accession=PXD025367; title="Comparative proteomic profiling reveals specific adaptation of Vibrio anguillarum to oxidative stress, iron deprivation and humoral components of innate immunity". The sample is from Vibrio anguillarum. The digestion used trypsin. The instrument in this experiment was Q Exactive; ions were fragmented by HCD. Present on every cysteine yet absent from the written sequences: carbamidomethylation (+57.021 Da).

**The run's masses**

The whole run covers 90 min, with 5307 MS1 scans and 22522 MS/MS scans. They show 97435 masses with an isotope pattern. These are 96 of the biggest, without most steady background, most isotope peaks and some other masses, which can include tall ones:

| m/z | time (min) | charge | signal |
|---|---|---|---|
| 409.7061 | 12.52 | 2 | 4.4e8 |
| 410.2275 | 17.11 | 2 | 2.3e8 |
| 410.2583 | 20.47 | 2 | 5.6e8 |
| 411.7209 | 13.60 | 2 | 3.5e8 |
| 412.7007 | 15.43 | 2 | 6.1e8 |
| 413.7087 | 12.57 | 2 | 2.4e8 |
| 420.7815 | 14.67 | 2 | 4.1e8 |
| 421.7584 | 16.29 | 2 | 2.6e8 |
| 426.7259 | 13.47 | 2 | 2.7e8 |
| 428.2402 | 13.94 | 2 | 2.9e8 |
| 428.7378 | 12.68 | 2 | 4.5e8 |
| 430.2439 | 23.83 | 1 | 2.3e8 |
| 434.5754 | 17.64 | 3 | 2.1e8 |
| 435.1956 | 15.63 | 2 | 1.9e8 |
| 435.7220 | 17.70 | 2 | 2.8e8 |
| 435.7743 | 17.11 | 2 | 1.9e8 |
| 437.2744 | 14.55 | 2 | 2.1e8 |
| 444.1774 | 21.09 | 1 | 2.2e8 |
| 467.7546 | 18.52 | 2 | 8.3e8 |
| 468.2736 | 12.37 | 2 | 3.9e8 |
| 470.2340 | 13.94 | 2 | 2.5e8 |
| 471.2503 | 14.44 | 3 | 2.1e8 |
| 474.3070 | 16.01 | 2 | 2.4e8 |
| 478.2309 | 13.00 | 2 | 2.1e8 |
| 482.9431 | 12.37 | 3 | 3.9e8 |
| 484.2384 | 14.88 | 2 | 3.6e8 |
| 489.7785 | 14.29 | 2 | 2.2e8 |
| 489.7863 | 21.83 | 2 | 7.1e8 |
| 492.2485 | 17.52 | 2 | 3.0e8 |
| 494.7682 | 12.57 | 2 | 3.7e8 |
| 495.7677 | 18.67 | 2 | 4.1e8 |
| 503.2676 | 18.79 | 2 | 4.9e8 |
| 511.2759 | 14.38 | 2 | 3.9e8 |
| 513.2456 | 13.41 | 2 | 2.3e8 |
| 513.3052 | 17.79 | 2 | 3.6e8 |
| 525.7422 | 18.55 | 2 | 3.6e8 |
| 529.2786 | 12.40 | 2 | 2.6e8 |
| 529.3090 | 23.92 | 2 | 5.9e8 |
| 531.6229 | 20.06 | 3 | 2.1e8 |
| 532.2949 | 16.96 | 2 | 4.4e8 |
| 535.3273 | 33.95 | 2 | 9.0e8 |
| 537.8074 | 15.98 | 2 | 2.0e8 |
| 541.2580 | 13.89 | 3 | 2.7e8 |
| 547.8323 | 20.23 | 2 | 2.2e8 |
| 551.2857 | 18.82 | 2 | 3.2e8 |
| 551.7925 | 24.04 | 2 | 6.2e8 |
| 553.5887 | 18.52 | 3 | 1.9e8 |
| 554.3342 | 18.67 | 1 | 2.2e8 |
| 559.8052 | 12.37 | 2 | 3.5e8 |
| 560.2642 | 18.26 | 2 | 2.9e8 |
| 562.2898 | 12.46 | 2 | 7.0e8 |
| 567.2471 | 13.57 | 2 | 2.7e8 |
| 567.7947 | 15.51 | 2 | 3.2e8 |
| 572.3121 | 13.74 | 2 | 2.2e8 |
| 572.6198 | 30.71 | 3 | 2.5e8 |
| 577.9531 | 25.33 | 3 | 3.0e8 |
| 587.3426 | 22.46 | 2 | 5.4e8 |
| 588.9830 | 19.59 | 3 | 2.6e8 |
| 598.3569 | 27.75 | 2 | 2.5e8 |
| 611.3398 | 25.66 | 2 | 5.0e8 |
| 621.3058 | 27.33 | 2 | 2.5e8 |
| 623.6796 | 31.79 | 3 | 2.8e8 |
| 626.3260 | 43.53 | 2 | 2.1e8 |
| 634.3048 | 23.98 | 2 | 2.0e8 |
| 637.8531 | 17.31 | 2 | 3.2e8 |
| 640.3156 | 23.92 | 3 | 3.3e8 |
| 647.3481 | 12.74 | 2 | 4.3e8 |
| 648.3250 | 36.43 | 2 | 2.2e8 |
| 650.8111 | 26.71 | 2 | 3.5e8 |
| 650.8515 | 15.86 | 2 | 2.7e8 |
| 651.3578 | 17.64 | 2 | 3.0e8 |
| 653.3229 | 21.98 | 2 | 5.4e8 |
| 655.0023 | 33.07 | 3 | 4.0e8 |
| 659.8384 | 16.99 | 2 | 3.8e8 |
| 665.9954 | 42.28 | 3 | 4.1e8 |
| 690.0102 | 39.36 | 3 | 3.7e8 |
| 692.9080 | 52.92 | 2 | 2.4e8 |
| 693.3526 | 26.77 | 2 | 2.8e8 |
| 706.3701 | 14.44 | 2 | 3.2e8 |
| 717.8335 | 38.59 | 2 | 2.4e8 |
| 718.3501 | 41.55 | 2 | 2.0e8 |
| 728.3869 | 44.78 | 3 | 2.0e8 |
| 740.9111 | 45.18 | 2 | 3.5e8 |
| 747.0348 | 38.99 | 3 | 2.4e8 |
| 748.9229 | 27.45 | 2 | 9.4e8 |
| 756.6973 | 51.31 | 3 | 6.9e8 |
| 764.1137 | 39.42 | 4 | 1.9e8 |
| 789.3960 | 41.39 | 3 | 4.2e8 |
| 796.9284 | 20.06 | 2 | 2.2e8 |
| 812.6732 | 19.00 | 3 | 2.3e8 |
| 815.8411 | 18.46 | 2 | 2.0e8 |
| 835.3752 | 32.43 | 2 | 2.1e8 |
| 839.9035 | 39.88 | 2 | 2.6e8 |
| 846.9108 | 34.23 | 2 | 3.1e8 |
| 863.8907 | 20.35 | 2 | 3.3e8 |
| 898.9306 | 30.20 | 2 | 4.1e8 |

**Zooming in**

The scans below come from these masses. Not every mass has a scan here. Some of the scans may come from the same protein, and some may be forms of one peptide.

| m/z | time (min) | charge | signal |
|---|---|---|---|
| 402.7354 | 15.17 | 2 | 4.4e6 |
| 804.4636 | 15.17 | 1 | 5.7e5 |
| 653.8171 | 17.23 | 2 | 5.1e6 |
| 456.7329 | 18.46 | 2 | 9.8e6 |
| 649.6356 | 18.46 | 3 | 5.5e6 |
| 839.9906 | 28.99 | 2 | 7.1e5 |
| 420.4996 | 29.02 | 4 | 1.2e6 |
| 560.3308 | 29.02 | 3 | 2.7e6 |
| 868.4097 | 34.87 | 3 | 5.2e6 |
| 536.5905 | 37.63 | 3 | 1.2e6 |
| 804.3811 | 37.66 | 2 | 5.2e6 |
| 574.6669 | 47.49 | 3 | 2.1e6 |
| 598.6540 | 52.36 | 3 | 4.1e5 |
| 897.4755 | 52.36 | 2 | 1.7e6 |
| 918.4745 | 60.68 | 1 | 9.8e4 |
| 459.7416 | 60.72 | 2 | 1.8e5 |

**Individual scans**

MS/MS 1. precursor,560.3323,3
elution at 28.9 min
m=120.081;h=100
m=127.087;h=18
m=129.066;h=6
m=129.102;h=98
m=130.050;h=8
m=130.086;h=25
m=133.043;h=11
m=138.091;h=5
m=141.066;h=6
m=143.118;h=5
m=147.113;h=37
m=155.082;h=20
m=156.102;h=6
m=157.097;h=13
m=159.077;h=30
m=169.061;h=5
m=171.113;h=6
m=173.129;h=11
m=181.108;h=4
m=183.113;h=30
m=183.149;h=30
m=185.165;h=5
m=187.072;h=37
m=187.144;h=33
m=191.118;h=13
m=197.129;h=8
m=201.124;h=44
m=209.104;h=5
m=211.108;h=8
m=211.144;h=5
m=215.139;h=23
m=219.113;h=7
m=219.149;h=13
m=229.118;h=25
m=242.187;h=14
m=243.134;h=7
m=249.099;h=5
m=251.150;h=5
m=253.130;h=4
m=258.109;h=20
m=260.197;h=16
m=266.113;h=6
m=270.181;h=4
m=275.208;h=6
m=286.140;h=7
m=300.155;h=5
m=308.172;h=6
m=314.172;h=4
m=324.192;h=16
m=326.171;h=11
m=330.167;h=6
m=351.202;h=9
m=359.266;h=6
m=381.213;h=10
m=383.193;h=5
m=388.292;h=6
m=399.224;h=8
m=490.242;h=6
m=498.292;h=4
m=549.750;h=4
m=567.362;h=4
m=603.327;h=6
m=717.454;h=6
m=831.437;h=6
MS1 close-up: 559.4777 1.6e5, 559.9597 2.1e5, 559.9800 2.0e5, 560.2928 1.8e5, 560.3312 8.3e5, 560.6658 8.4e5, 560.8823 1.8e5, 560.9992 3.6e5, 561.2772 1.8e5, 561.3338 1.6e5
Rank 1: EIQHLLDLSLELKK, 0.90
Interpreted peaks: y1-H2O+ (129.102), y1-NH3+ (130.086), y1+ (147.113), a2+ (215.139), b2+ (243.134), y2+ (275.208), y3+ (388.292), b4-H2O+ (490.242), b5-H2O+ (603.327), y6+ (717.454), b7-H2O+ (831.437)

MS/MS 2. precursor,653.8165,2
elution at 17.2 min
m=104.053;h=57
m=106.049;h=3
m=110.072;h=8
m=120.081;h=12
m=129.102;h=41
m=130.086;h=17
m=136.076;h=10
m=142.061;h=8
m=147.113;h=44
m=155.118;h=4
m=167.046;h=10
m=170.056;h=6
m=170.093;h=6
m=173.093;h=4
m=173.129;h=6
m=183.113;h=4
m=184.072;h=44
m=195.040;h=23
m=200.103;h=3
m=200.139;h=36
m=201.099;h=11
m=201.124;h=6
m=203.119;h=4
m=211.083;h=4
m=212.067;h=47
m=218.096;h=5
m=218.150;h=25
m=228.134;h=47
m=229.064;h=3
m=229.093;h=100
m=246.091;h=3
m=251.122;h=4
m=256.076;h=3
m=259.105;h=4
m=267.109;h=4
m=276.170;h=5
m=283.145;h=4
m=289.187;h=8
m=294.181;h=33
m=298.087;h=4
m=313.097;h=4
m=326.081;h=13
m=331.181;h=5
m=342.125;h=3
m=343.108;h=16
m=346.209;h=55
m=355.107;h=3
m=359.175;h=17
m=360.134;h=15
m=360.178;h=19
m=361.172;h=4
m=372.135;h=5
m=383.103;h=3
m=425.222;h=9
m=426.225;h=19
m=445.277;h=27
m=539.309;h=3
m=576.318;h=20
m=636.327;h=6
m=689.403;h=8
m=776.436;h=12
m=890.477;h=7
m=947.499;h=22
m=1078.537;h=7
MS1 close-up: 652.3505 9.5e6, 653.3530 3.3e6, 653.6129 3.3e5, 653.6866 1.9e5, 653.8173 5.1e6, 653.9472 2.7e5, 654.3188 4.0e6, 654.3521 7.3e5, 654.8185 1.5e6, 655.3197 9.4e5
Rank 1: NNMGNSLMVGAAK, 0.99
Interpreted peaks: imm. M (104.053), y1-H2O+ (129.102), y1-NH3+ (130.086), y1+ (147.113), int GAA (200.103), y2-H2O+ (200.139), a2+ (201.099), y2-NH3+ (201.124), b2-H2O+ (211.083), b2-NH3+ (212.067), int NM-CO (218.096), y2+ (218.150), int VGA (228.134), b2+ (229.093), int NM (246.091), int GNS (259.105), y3+ (289.187), b3-H2O+ (342.125), b3-NH3+ (343.108), y4+ (346.209), int MVGA (359.175), b3+ (360.134), y5+ (445.277), y6+ (576.318), y7+ (689.403), y8+ (776.436), y9+ (890.477), y10+ (947.499), y11+ (1078.537)

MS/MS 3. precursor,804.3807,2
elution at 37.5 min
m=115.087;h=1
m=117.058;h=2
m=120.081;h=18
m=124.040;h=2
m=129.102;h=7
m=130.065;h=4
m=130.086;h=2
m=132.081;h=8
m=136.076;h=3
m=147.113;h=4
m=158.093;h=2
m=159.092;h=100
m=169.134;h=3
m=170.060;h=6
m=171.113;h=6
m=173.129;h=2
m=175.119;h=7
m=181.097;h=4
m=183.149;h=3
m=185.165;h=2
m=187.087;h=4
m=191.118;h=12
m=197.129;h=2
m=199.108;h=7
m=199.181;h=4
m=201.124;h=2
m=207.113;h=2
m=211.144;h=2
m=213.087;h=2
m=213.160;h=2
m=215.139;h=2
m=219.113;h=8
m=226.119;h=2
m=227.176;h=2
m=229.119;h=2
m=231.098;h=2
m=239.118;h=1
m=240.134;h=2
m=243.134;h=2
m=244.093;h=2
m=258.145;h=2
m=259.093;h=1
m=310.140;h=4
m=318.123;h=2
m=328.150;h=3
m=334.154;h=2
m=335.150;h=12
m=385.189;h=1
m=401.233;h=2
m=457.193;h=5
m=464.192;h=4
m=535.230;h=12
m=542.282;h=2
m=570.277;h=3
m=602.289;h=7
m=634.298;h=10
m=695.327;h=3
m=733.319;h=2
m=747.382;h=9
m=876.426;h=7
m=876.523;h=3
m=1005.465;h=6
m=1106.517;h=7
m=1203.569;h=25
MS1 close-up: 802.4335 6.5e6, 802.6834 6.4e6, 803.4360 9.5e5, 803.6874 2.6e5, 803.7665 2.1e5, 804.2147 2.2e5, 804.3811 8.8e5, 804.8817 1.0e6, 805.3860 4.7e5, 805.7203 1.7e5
Rank 1: AFWPTEELVAECR, 0.99
Interpreted peaks: imm. F (120.081), y1-NH3+ (158.093), imm. W (159.092), int VA (171.113), y1+ (175.119), int PT-H2O (181.097), int LV-CO (185.165), a2+ (191.118), int PT (199.108), int TE-H2O (213.087), int LV (213.160), int EL-CO (215.139), b2+ (219.113), int TE (231.098), int EL (243.134), int EE (259.093), int PTE-H2O (310.140), y2-NH3+ (318.123), int PTE (328.150), int FW (334.154), y2+ (335.150), int WPT (385.189), int PTEE (457.193), y3+ (464.192), y4+ (535.230), int PTEEL (570.277), y10++ (602.289), y5+ (634.298), y11++ (695.327), y6+ (747.382), y7+ (876.426), y8+ (1005.465), y9+ (1106.517), y10+ (1203.569)

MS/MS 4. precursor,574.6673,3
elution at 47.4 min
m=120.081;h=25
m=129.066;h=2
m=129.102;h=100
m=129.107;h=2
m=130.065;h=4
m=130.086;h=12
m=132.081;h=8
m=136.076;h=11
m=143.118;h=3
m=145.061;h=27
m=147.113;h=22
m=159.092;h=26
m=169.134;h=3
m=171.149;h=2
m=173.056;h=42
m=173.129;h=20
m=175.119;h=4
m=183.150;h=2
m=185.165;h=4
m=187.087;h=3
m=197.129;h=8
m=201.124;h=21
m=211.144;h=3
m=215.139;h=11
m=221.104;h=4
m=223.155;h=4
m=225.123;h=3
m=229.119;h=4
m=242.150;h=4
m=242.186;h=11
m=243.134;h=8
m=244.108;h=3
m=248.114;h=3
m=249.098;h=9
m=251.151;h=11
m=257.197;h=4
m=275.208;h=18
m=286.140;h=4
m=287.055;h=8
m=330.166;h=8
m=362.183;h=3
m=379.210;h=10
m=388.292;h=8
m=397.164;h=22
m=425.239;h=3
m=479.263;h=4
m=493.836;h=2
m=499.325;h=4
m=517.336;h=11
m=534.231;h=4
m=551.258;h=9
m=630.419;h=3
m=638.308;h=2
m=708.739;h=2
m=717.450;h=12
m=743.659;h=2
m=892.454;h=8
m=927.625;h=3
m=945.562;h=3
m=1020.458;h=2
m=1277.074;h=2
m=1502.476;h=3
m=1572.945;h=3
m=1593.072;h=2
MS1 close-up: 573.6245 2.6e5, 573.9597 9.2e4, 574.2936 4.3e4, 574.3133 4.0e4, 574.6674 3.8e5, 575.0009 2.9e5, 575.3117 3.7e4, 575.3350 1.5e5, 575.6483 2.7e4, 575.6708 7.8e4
Relative to scan 1, the neutral mass is about 43.00 Da heavier. Recurring here: scan 1's y1+, y2+, y3+ and y6+. Shifted by that mass: scan 1's b2+ to 286.140.
Rank 1: [Carbamyl]-EIQHLLDLSLELKK, 0.90
Interpreted peaks: y1-H2O+ (129.102), y1-NH3+ (130.086), a1+ (145.061), y1+ (147.113), b1+ (173.056), y2-H2O+ (257.197), y2+ (275.208), b2+ (286.140), int SLE (330.166), int IQH (379.210), y3+ (388.292), int HLLD (479.263), y4-H2O+ (499.325), y4+ (517.336), b4-NH3+ (534.231), b4+ (551.258), y5+ (630.419), y6+ (717.450), b7+ (892.454), y8+ (945.562)

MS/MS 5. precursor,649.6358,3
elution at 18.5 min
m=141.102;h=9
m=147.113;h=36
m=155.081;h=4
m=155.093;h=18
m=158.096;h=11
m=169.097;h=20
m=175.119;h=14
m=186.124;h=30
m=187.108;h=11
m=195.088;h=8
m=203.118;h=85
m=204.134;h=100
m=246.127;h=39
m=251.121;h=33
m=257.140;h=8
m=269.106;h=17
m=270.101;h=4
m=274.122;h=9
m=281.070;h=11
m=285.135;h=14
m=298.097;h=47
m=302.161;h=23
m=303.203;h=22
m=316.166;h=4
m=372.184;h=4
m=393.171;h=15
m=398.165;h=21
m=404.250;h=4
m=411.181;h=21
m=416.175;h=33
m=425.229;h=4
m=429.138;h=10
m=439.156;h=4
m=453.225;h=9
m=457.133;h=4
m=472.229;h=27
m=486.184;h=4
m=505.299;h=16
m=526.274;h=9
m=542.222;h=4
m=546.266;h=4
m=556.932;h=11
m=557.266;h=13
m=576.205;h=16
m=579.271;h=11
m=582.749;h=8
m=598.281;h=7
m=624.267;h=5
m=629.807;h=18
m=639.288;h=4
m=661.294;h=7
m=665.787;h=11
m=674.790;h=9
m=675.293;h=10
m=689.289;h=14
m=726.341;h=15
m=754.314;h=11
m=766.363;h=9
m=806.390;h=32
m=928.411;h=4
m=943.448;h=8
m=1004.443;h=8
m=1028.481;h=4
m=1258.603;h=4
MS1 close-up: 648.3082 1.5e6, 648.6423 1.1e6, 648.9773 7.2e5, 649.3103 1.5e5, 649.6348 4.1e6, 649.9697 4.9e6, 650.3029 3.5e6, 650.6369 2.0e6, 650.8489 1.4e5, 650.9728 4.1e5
Rank 1: FMHCLPAFHGEDTTVGK, 0.99
Interpreted peaks: int PA-CO (141.102), y1+ (147.113), int PA (169.097), y2-H2O+ (186.124), y2-NH3+ (187.108), int HG (195.088), y2+ (204.134), int CL-CO (246.127), a2+ (251.121), int FH-CO (257.140), int MH (269.106), int HC-CO (270.101), int CL (274.122), int FH (285.135), int HC (298.097), y3+ (303.203), int PAF (316.166), b3-H2O+ (398.165), y4+ (404.250), int HCL (411.181), b3+ (416.175), int MHC (429.138), int HGED (439.156), int PAFH (453.225), y9++ (472.229), y5+ (505.299), int MHCL (542.222), y15+++ (556.932), y15+++ isotope (557.266), b4+ (576.205), y12++ (629.807), int PAFHGE (639.288), a5+ (661.294), b5+ (689.289), y14++ (766.363), y8+ (806.390), y9+ (943.448), b8+ (1004.443), y12+ (1258.603)

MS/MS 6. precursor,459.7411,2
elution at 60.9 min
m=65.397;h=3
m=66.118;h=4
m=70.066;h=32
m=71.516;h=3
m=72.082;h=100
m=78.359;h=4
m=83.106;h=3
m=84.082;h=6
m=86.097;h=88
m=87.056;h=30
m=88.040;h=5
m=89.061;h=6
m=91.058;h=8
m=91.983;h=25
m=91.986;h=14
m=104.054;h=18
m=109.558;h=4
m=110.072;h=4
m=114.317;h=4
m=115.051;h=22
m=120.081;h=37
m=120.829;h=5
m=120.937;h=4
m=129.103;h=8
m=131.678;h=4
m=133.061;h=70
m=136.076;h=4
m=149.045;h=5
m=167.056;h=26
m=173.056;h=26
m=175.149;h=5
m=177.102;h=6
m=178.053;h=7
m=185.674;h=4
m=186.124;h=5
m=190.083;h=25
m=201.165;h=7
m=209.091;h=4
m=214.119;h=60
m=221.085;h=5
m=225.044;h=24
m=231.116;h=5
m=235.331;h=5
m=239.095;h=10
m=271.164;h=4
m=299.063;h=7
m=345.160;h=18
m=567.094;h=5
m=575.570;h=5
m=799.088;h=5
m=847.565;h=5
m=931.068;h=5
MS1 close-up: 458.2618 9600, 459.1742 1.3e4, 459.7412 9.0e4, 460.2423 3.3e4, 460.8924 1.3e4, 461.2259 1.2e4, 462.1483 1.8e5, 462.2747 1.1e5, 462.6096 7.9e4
Rank 1: [Carbamyl]-AVMVATLGN, 0.90
Interpreted peaks: imm. V (72.082), imm. L/I (86.097), a1+ (87.056), imm. M (104.054), b1+ (115.051), y1+ (133.061), y2-NH3+ (173.056), a2+ (186.124), y2+ (190.083), b2+ (214.119), int VM (231.116), b3+ (345.160)

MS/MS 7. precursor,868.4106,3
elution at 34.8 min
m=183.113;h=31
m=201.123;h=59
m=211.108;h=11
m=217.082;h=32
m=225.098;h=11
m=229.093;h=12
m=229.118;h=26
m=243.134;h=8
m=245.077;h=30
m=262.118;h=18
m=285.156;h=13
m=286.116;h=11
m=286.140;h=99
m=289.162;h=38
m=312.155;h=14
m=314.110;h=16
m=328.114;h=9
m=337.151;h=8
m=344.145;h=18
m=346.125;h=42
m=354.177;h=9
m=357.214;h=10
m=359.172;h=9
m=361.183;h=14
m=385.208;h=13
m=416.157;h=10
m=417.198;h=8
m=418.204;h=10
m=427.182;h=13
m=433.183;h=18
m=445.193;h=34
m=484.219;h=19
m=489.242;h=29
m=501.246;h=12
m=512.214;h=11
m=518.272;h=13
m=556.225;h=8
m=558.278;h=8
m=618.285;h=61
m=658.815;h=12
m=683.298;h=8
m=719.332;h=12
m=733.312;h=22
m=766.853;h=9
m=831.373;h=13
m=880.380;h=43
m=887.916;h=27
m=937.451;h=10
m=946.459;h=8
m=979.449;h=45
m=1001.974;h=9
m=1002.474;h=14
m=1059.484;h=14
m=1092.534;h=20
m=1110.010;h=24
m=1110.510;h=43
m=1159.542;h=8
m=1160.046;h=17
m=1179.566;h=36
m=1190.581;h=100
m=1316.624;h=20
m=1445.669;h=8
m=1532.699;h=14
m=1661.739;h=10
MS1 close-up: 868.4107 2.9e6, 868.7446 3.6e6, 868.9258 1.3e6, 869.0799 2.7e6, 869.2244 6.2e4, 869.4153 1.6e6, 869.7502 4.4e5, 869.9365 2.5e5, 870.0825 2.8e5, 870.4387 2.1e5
Rank 1: GVEVTDEVIESEHSIVFDEAENR, 0.99
Interpreted peaks: int VT-H2O (183.113), int VT (201.123), int VE-H2O (211.108), int TD (217.082), int HS (225.098), int VE (229.118), int IE (243.134), int DE (245.077), b3+ (286.140), y2+ (289.162), int TDE-H2O (328.114), int DEV (344.145), int TDE (346.125), a4+ (357.214), b4+ (385.208), y3+ (418.204), int EVTD (445.193), y4+ (489.242), y5+ (618.285), y11++ (658.815), y6+ (733.312), y13++ (766.853), y14++ (831.373), y7+ (880.380), y15++ (887.916), y16++ (937.451), y8+ (979.449), y17++ (1001.974), y17++ isotope (1002.474), y18++ (1059.484), y9+ (1092.534), y19++ (1110.010), y19++ isotope (1110.510), y20++ (1159.542), y20++ isotope (1160.046), y10+ (1179.566), y11+ (1316.624), y12+ (1445.669), y13+ (1532.699), y14+ (1661.739)

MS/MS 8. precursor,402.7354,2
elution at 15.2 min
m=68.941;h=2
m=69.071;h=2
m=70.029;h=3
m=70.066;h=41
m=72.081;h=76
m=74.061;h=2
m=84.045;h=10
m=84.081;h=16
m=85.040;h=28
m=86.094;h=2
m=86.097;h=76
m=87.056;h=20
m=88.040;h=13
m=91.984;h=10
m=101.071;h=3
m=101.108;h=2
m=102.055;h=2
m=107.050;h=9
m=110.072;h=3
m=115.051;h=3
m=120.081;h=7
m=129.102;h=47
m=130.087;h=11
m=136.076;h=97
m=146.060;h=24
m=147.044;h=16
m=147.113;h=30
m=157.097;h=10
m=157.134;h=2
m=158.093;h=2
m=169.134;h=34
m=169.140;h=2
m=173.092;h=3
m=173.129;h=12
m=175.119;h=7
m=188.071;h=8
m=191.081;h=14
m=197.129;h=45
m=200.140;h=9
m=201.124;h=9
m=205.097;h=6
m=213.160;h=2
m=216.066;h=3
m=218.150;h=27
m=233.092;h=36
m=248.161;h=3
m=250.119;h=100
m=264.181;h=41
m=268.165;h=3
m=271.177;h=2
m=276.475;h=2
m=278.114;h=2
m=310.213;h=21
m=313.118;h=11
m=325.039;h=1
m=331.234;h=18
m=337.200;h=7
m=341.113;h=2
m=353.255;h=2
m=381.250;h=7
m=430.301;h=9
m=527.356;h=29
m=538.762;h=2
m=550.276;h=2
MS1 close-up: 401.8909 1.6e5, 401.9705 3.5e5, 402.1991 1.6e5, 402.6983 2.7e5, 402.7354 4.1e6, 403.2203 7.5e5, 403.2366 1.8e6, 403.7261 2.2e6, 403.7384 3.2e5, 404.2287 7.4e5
Rank 1: NYPVLAK, 0.98
Interpreted peaks: imm. P (70.066), imm. V (72.081), imm. K-NH3 (84.081), imm. L/I (86.097), a1+ (87.056), imm. K (101.108), y1-H2O+ (129.102), y1-NH3+ (130.087), imm. Y (136.076), y1+ (147.113), int PV-CO (169.134), int PV (197.129), y2-H2O+ (200.140), y2-NH3+ (201.124), int VL (213.160), y2+ (218.150), a2+ (250.119), y5++ (264.181), b2+ (278.114), int PVL (310.213), y3+ (331.234), y6-NH3++ (337.200), int PVLA (381.250), y4+ (430.301), y5+ (527.356)

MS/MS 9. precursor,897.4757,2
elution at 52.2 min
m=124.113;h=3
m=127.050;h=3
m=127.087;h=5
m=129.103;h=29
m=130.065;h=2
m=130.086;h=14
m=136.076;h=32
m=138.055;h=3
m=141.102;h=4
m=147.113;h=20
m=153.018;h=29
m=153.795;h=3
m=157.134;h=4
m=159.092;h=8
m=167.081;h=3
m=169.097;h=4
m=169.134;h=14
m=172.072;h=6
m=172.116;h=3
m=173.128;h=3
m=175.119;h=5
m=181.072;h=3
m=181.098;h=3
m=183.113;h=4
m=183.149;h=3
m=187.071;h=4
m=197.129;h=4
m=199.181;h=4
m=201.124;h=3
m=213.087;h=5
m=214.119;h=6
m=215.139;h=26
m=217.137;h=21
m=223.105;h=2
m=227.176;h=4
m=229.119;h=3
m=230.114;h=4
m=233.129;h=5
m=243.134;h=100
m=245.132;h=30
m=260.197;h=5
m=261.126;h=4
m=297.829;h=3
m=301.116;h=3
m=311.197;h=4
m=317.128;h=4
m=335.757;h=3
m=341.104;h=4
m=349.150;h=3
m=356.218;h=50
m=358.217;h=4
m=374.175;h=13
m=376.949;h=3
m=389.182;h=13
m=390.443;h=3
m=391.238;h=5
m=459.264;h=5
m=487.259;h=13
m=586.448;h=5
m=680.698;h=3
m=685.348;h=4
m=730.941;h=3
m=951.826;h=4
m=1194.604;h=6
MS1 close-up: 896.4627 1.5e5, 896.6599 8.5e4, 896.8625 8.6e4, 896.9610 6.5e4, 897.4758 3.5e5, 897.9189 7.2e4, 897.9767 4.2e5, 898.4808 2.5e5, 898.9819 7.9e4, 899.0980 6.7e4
Rank 1: IELMLPYQVNMAMLK, 0.85
Interpreted peaks: y1-H2O+ (129.103), y1-NH3+ (130.086), imm. Y (136.076), y1+ (147.113), int VN (214.119), a2+ (215.139), int LM-CO (217.137), int PY-CO (233.129), b2+ (243.134), int LM (245.132), y2+ (260.197), int PY (261.126), int NMA (317.128), b3+ (356.218), int LML (358.217), int ELM (374.175), int PYQ (389.182), y3+ (391.238), a4+ (459.264), b4+ (487.259), y10+ (1194.604)

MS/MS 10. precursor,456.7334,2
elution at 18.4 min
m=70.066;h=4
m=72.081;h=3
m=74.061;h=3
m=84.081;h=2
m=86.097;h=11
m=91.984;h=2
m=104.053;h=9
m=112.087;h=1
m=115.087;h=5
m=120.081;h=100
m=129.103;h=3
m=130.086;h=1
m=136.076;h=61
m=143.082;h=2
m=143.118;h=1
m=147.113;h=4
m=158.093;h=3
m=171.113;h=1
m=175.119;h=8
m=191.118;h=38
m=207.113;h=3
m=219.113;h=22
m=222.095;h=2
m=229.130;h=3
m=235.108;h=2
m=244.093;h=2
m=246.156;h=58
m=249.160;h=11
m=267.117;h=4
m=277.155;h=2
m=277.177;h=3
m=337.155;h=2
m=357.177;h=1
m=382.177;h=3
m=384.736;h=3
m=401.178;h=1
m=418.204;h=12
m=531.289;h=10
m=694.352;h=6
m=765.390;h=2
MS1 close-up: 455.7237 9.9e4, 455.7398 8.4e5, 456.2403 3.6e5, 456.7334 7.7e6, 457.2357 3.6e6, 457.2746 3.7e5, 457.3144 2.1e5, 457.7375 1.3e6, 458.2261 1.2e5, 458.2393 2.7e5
Rank 1: FAYLGDAR, 0.99
Interpreted peaks: imm. L/I (86.097), imm. R-NH3 (112.087), imm. F (120.081), imm. Y (136.076), int LG-CO (143.118), y1-NH3+ (158.093), int LG (171.113), y1+ (175.119), a2+ (191.118), int AY-CO (207.113), b2+ (219.113), y2-NH3+ (229.130), int AY (235.108), int GDA (244.093), y2+ (246.156), int YL-CO (249.160), int YL (277.155), int LGDA (357.177), b3+ (382.177), y4-NH3+ (401.178), y4+ (418.204), y5+ (531.289), y6+ (694.352), y7+ (765.390)

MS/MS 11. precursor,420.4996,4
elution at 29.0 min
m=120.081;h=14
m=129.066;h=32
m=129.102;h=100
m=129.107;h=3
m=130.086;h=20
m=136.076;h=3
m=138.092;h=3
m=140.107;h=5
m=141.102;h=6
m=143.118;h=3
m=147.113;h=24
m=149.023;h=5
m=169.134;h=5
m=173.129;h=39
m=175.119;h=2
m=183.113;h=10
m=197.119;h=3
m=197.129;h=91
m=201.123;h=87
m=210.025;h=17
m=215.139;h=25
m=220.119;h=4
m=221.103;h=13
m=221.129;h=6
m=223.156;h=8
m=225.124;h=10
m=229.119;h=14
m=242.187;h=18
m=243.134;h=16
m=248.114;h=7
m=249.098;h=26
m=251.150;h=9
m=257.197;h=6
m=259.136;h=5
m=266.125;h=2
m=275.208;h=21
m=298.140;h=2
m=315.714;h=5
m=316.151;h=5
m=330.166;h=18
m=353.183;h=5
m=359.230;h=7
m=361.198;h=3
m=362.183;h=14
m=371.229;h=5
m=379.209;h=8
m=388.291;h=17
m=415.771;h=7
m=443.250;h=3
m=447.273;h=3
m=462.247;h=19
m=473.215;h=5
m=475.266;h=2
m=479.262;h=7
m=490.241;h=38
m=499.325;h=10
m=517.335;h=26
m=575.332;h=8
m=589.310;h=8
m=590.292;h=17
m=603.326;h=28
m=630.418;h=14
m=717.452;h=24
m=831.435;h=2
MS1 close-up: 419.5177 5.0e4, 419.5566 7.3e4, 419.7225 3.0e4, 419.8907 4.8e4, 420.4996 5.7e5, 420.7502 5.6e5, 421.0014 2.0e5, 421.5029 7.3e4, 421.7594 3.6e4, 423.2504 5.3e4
Same neutral mass as scan 1, at another charge and at about the same time. Shared peaks include that scan's b2+, y1+, y2+, y3+ and y6+.
Rank 1: EIQHLLDLSLELKK, 0.99
Interpreted peaks: y1-H2O+ (129.102), y1-NH3+ (130.086), y1+ (147.113), a2+ (215.139), b2-H2O+ (225.124), b2+ (243.134), y2-H2O+ (257.197), y2+ (275.208), int DLS-H2O (298.140), y5++ (315.714), int DLS (316.151), int SLE (330.166), b3-H2O+ (353.183), y6++ (359.230), int ELK (371.229), int IQH (379.209), y3+ (388.291), y7++ (415.771), int LSLE (443.250), int HLLD (479.262), b4-H2O+ (490.241), y4-H2O+ (499.325), y4+ (517.335), b5-H2O+ (603.326), y5+ (630.418), y6+ (717.452), b7-H2O+ (831.435)

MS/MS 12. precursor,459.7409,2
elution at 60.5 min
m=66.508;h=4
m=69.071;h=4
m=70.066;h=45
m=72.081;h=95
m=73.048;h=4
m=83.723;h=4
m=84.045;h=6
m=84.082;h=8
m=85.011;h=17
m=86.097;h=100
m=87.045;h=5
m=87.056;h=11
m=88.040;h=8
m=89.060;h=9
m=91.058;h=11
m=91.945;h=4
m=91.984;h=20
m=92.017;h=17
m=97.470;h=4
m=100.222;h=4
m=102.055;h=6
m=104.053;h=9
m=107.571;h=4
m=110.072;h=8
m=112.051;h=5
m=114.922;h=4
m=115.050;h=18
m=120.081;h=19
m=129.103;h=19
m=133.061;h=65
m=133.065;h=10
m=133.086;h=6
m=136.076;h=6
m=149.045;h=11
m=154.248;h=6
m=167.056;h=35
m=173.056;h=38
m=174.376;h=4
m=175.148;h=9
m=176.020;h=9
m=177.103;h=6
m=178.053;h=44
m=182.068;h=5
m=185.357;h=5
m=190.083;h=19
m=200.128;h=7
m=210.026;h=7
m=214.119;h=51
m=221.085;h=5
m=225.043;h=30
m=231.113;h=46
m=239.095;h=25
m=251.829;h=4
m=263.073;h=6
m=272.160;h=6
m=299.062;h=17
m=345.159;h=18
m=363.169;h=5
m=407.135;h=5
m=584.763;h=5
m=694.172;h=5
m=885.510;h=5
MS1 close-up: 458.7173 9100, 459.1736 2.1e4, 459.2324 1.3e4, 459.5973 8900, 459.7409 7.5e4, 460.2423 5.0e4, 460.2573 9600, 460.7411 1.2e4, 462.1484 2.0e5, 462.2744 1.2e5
Same precursor as scan 6 and at about the same time. The peaks in common include that scan's b1+, b2+, b3+, y1+ and y2+.
Rank 1: [Carbamyl]-AVMVATLGN, 0.90
Interpreted peaks: imm. V (72.081), imm. L/I (86.097), a1+ (87.056), imm. M (104.053), b1+ (115.050), y1+ (133.061), y2-NH3+ (173.056), y2+ (190.083), b2+ (214.119), int VAT (272.160), b3+ (345.159)

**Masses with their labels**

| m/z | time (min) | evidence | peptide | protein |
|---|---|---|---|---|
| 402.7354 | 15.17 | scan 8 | NYPVLAK | Ornithine carbamoyltransferase (A0ABR9Z9H2) |
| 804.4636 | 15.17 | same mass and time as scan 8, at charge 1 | NYPVLAK | Ornithine carbamoyltransferase (A0ABR9Z9H2) |
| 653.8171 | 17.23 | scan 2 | NNMGNSLMVGAAK | Ornithine carbamoyltransferase (A0ABR9Z9H2) |
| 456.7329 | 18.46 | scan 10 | FAYLGDAR | Ornithine carbamoyltransferase (A0ABR9Z9H2) |
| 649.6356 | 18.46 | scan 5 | FMHCLPAFHGEDTTVGK | Ornithine carbamoyltransferase (A0ABR9Z9H2) |
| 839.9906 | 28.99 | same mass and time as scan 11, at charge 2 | EIQHLLDLSLELKK | Ornithine carbamoyltransferase (A0ABR9Z9H2) |
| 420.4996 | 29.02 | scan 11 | EIQHLLDLSLELKK | Ornithine carbamoyltransferase (A0ABR9Z9H2) |
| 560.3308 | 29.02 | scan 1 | EIQHLLDLSLELKK | Ornithine carbamoyltransferase (A0ABR9Z9H2) |
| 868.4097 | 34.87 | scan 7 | GVEVTDEVIESEHSIVFDEAENR | Ornithine carbamoyltransferase (A0ABR9Z9H2) |
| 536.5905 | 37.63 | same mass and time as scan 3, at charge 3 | AFWPTEELVAECR | Ornithine carbamoyltransferase (A0ABR9Z9H2) |
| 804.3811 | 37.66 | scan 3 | AFWPTEELVAECR | Ornithine carbamoyltransferase (A0ABR9Z9H2) |
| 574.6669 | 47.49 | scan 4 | [Carbamyl]-EIQHLLDLSLELKK | Ornithine carbamoyltransferase (A0ABR9Z9H2) |
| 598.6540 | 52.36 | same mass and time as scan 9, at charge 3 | IELMLPYQVNMAMLK | Ornithine carbamoyltransferase (A0ABR9Z9H2) |
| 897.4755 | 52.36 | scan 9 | IELMLPYQVNMAMLK | Ornithine carbamoyltransferase (A0ABR9Z9H2) |
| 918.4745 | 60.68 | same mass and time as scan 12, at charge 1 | [Carbamyl]-AVMVATLGN | Ornithine carbamoyltransferase (A0ABR9Z9H2) |
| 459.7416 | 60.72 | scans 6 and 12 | [Carbamyl]-AVMVATLGN | Ornithine carbamoyltransferase (A0ABR9Z9H2) |

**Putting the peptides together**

- Scans 1, 2, 3, 4, 5, 6, 7, 8, 9, 10, 11 and 12: 9 peptides of Ornithine carbamoyltransferase (EAY46_18725, A0ABR9Z9H2). These scans cover residues 20-33, 160-180, 192-204, 249-263, 272-288, 293-322 and 328-336 of its 336 residues.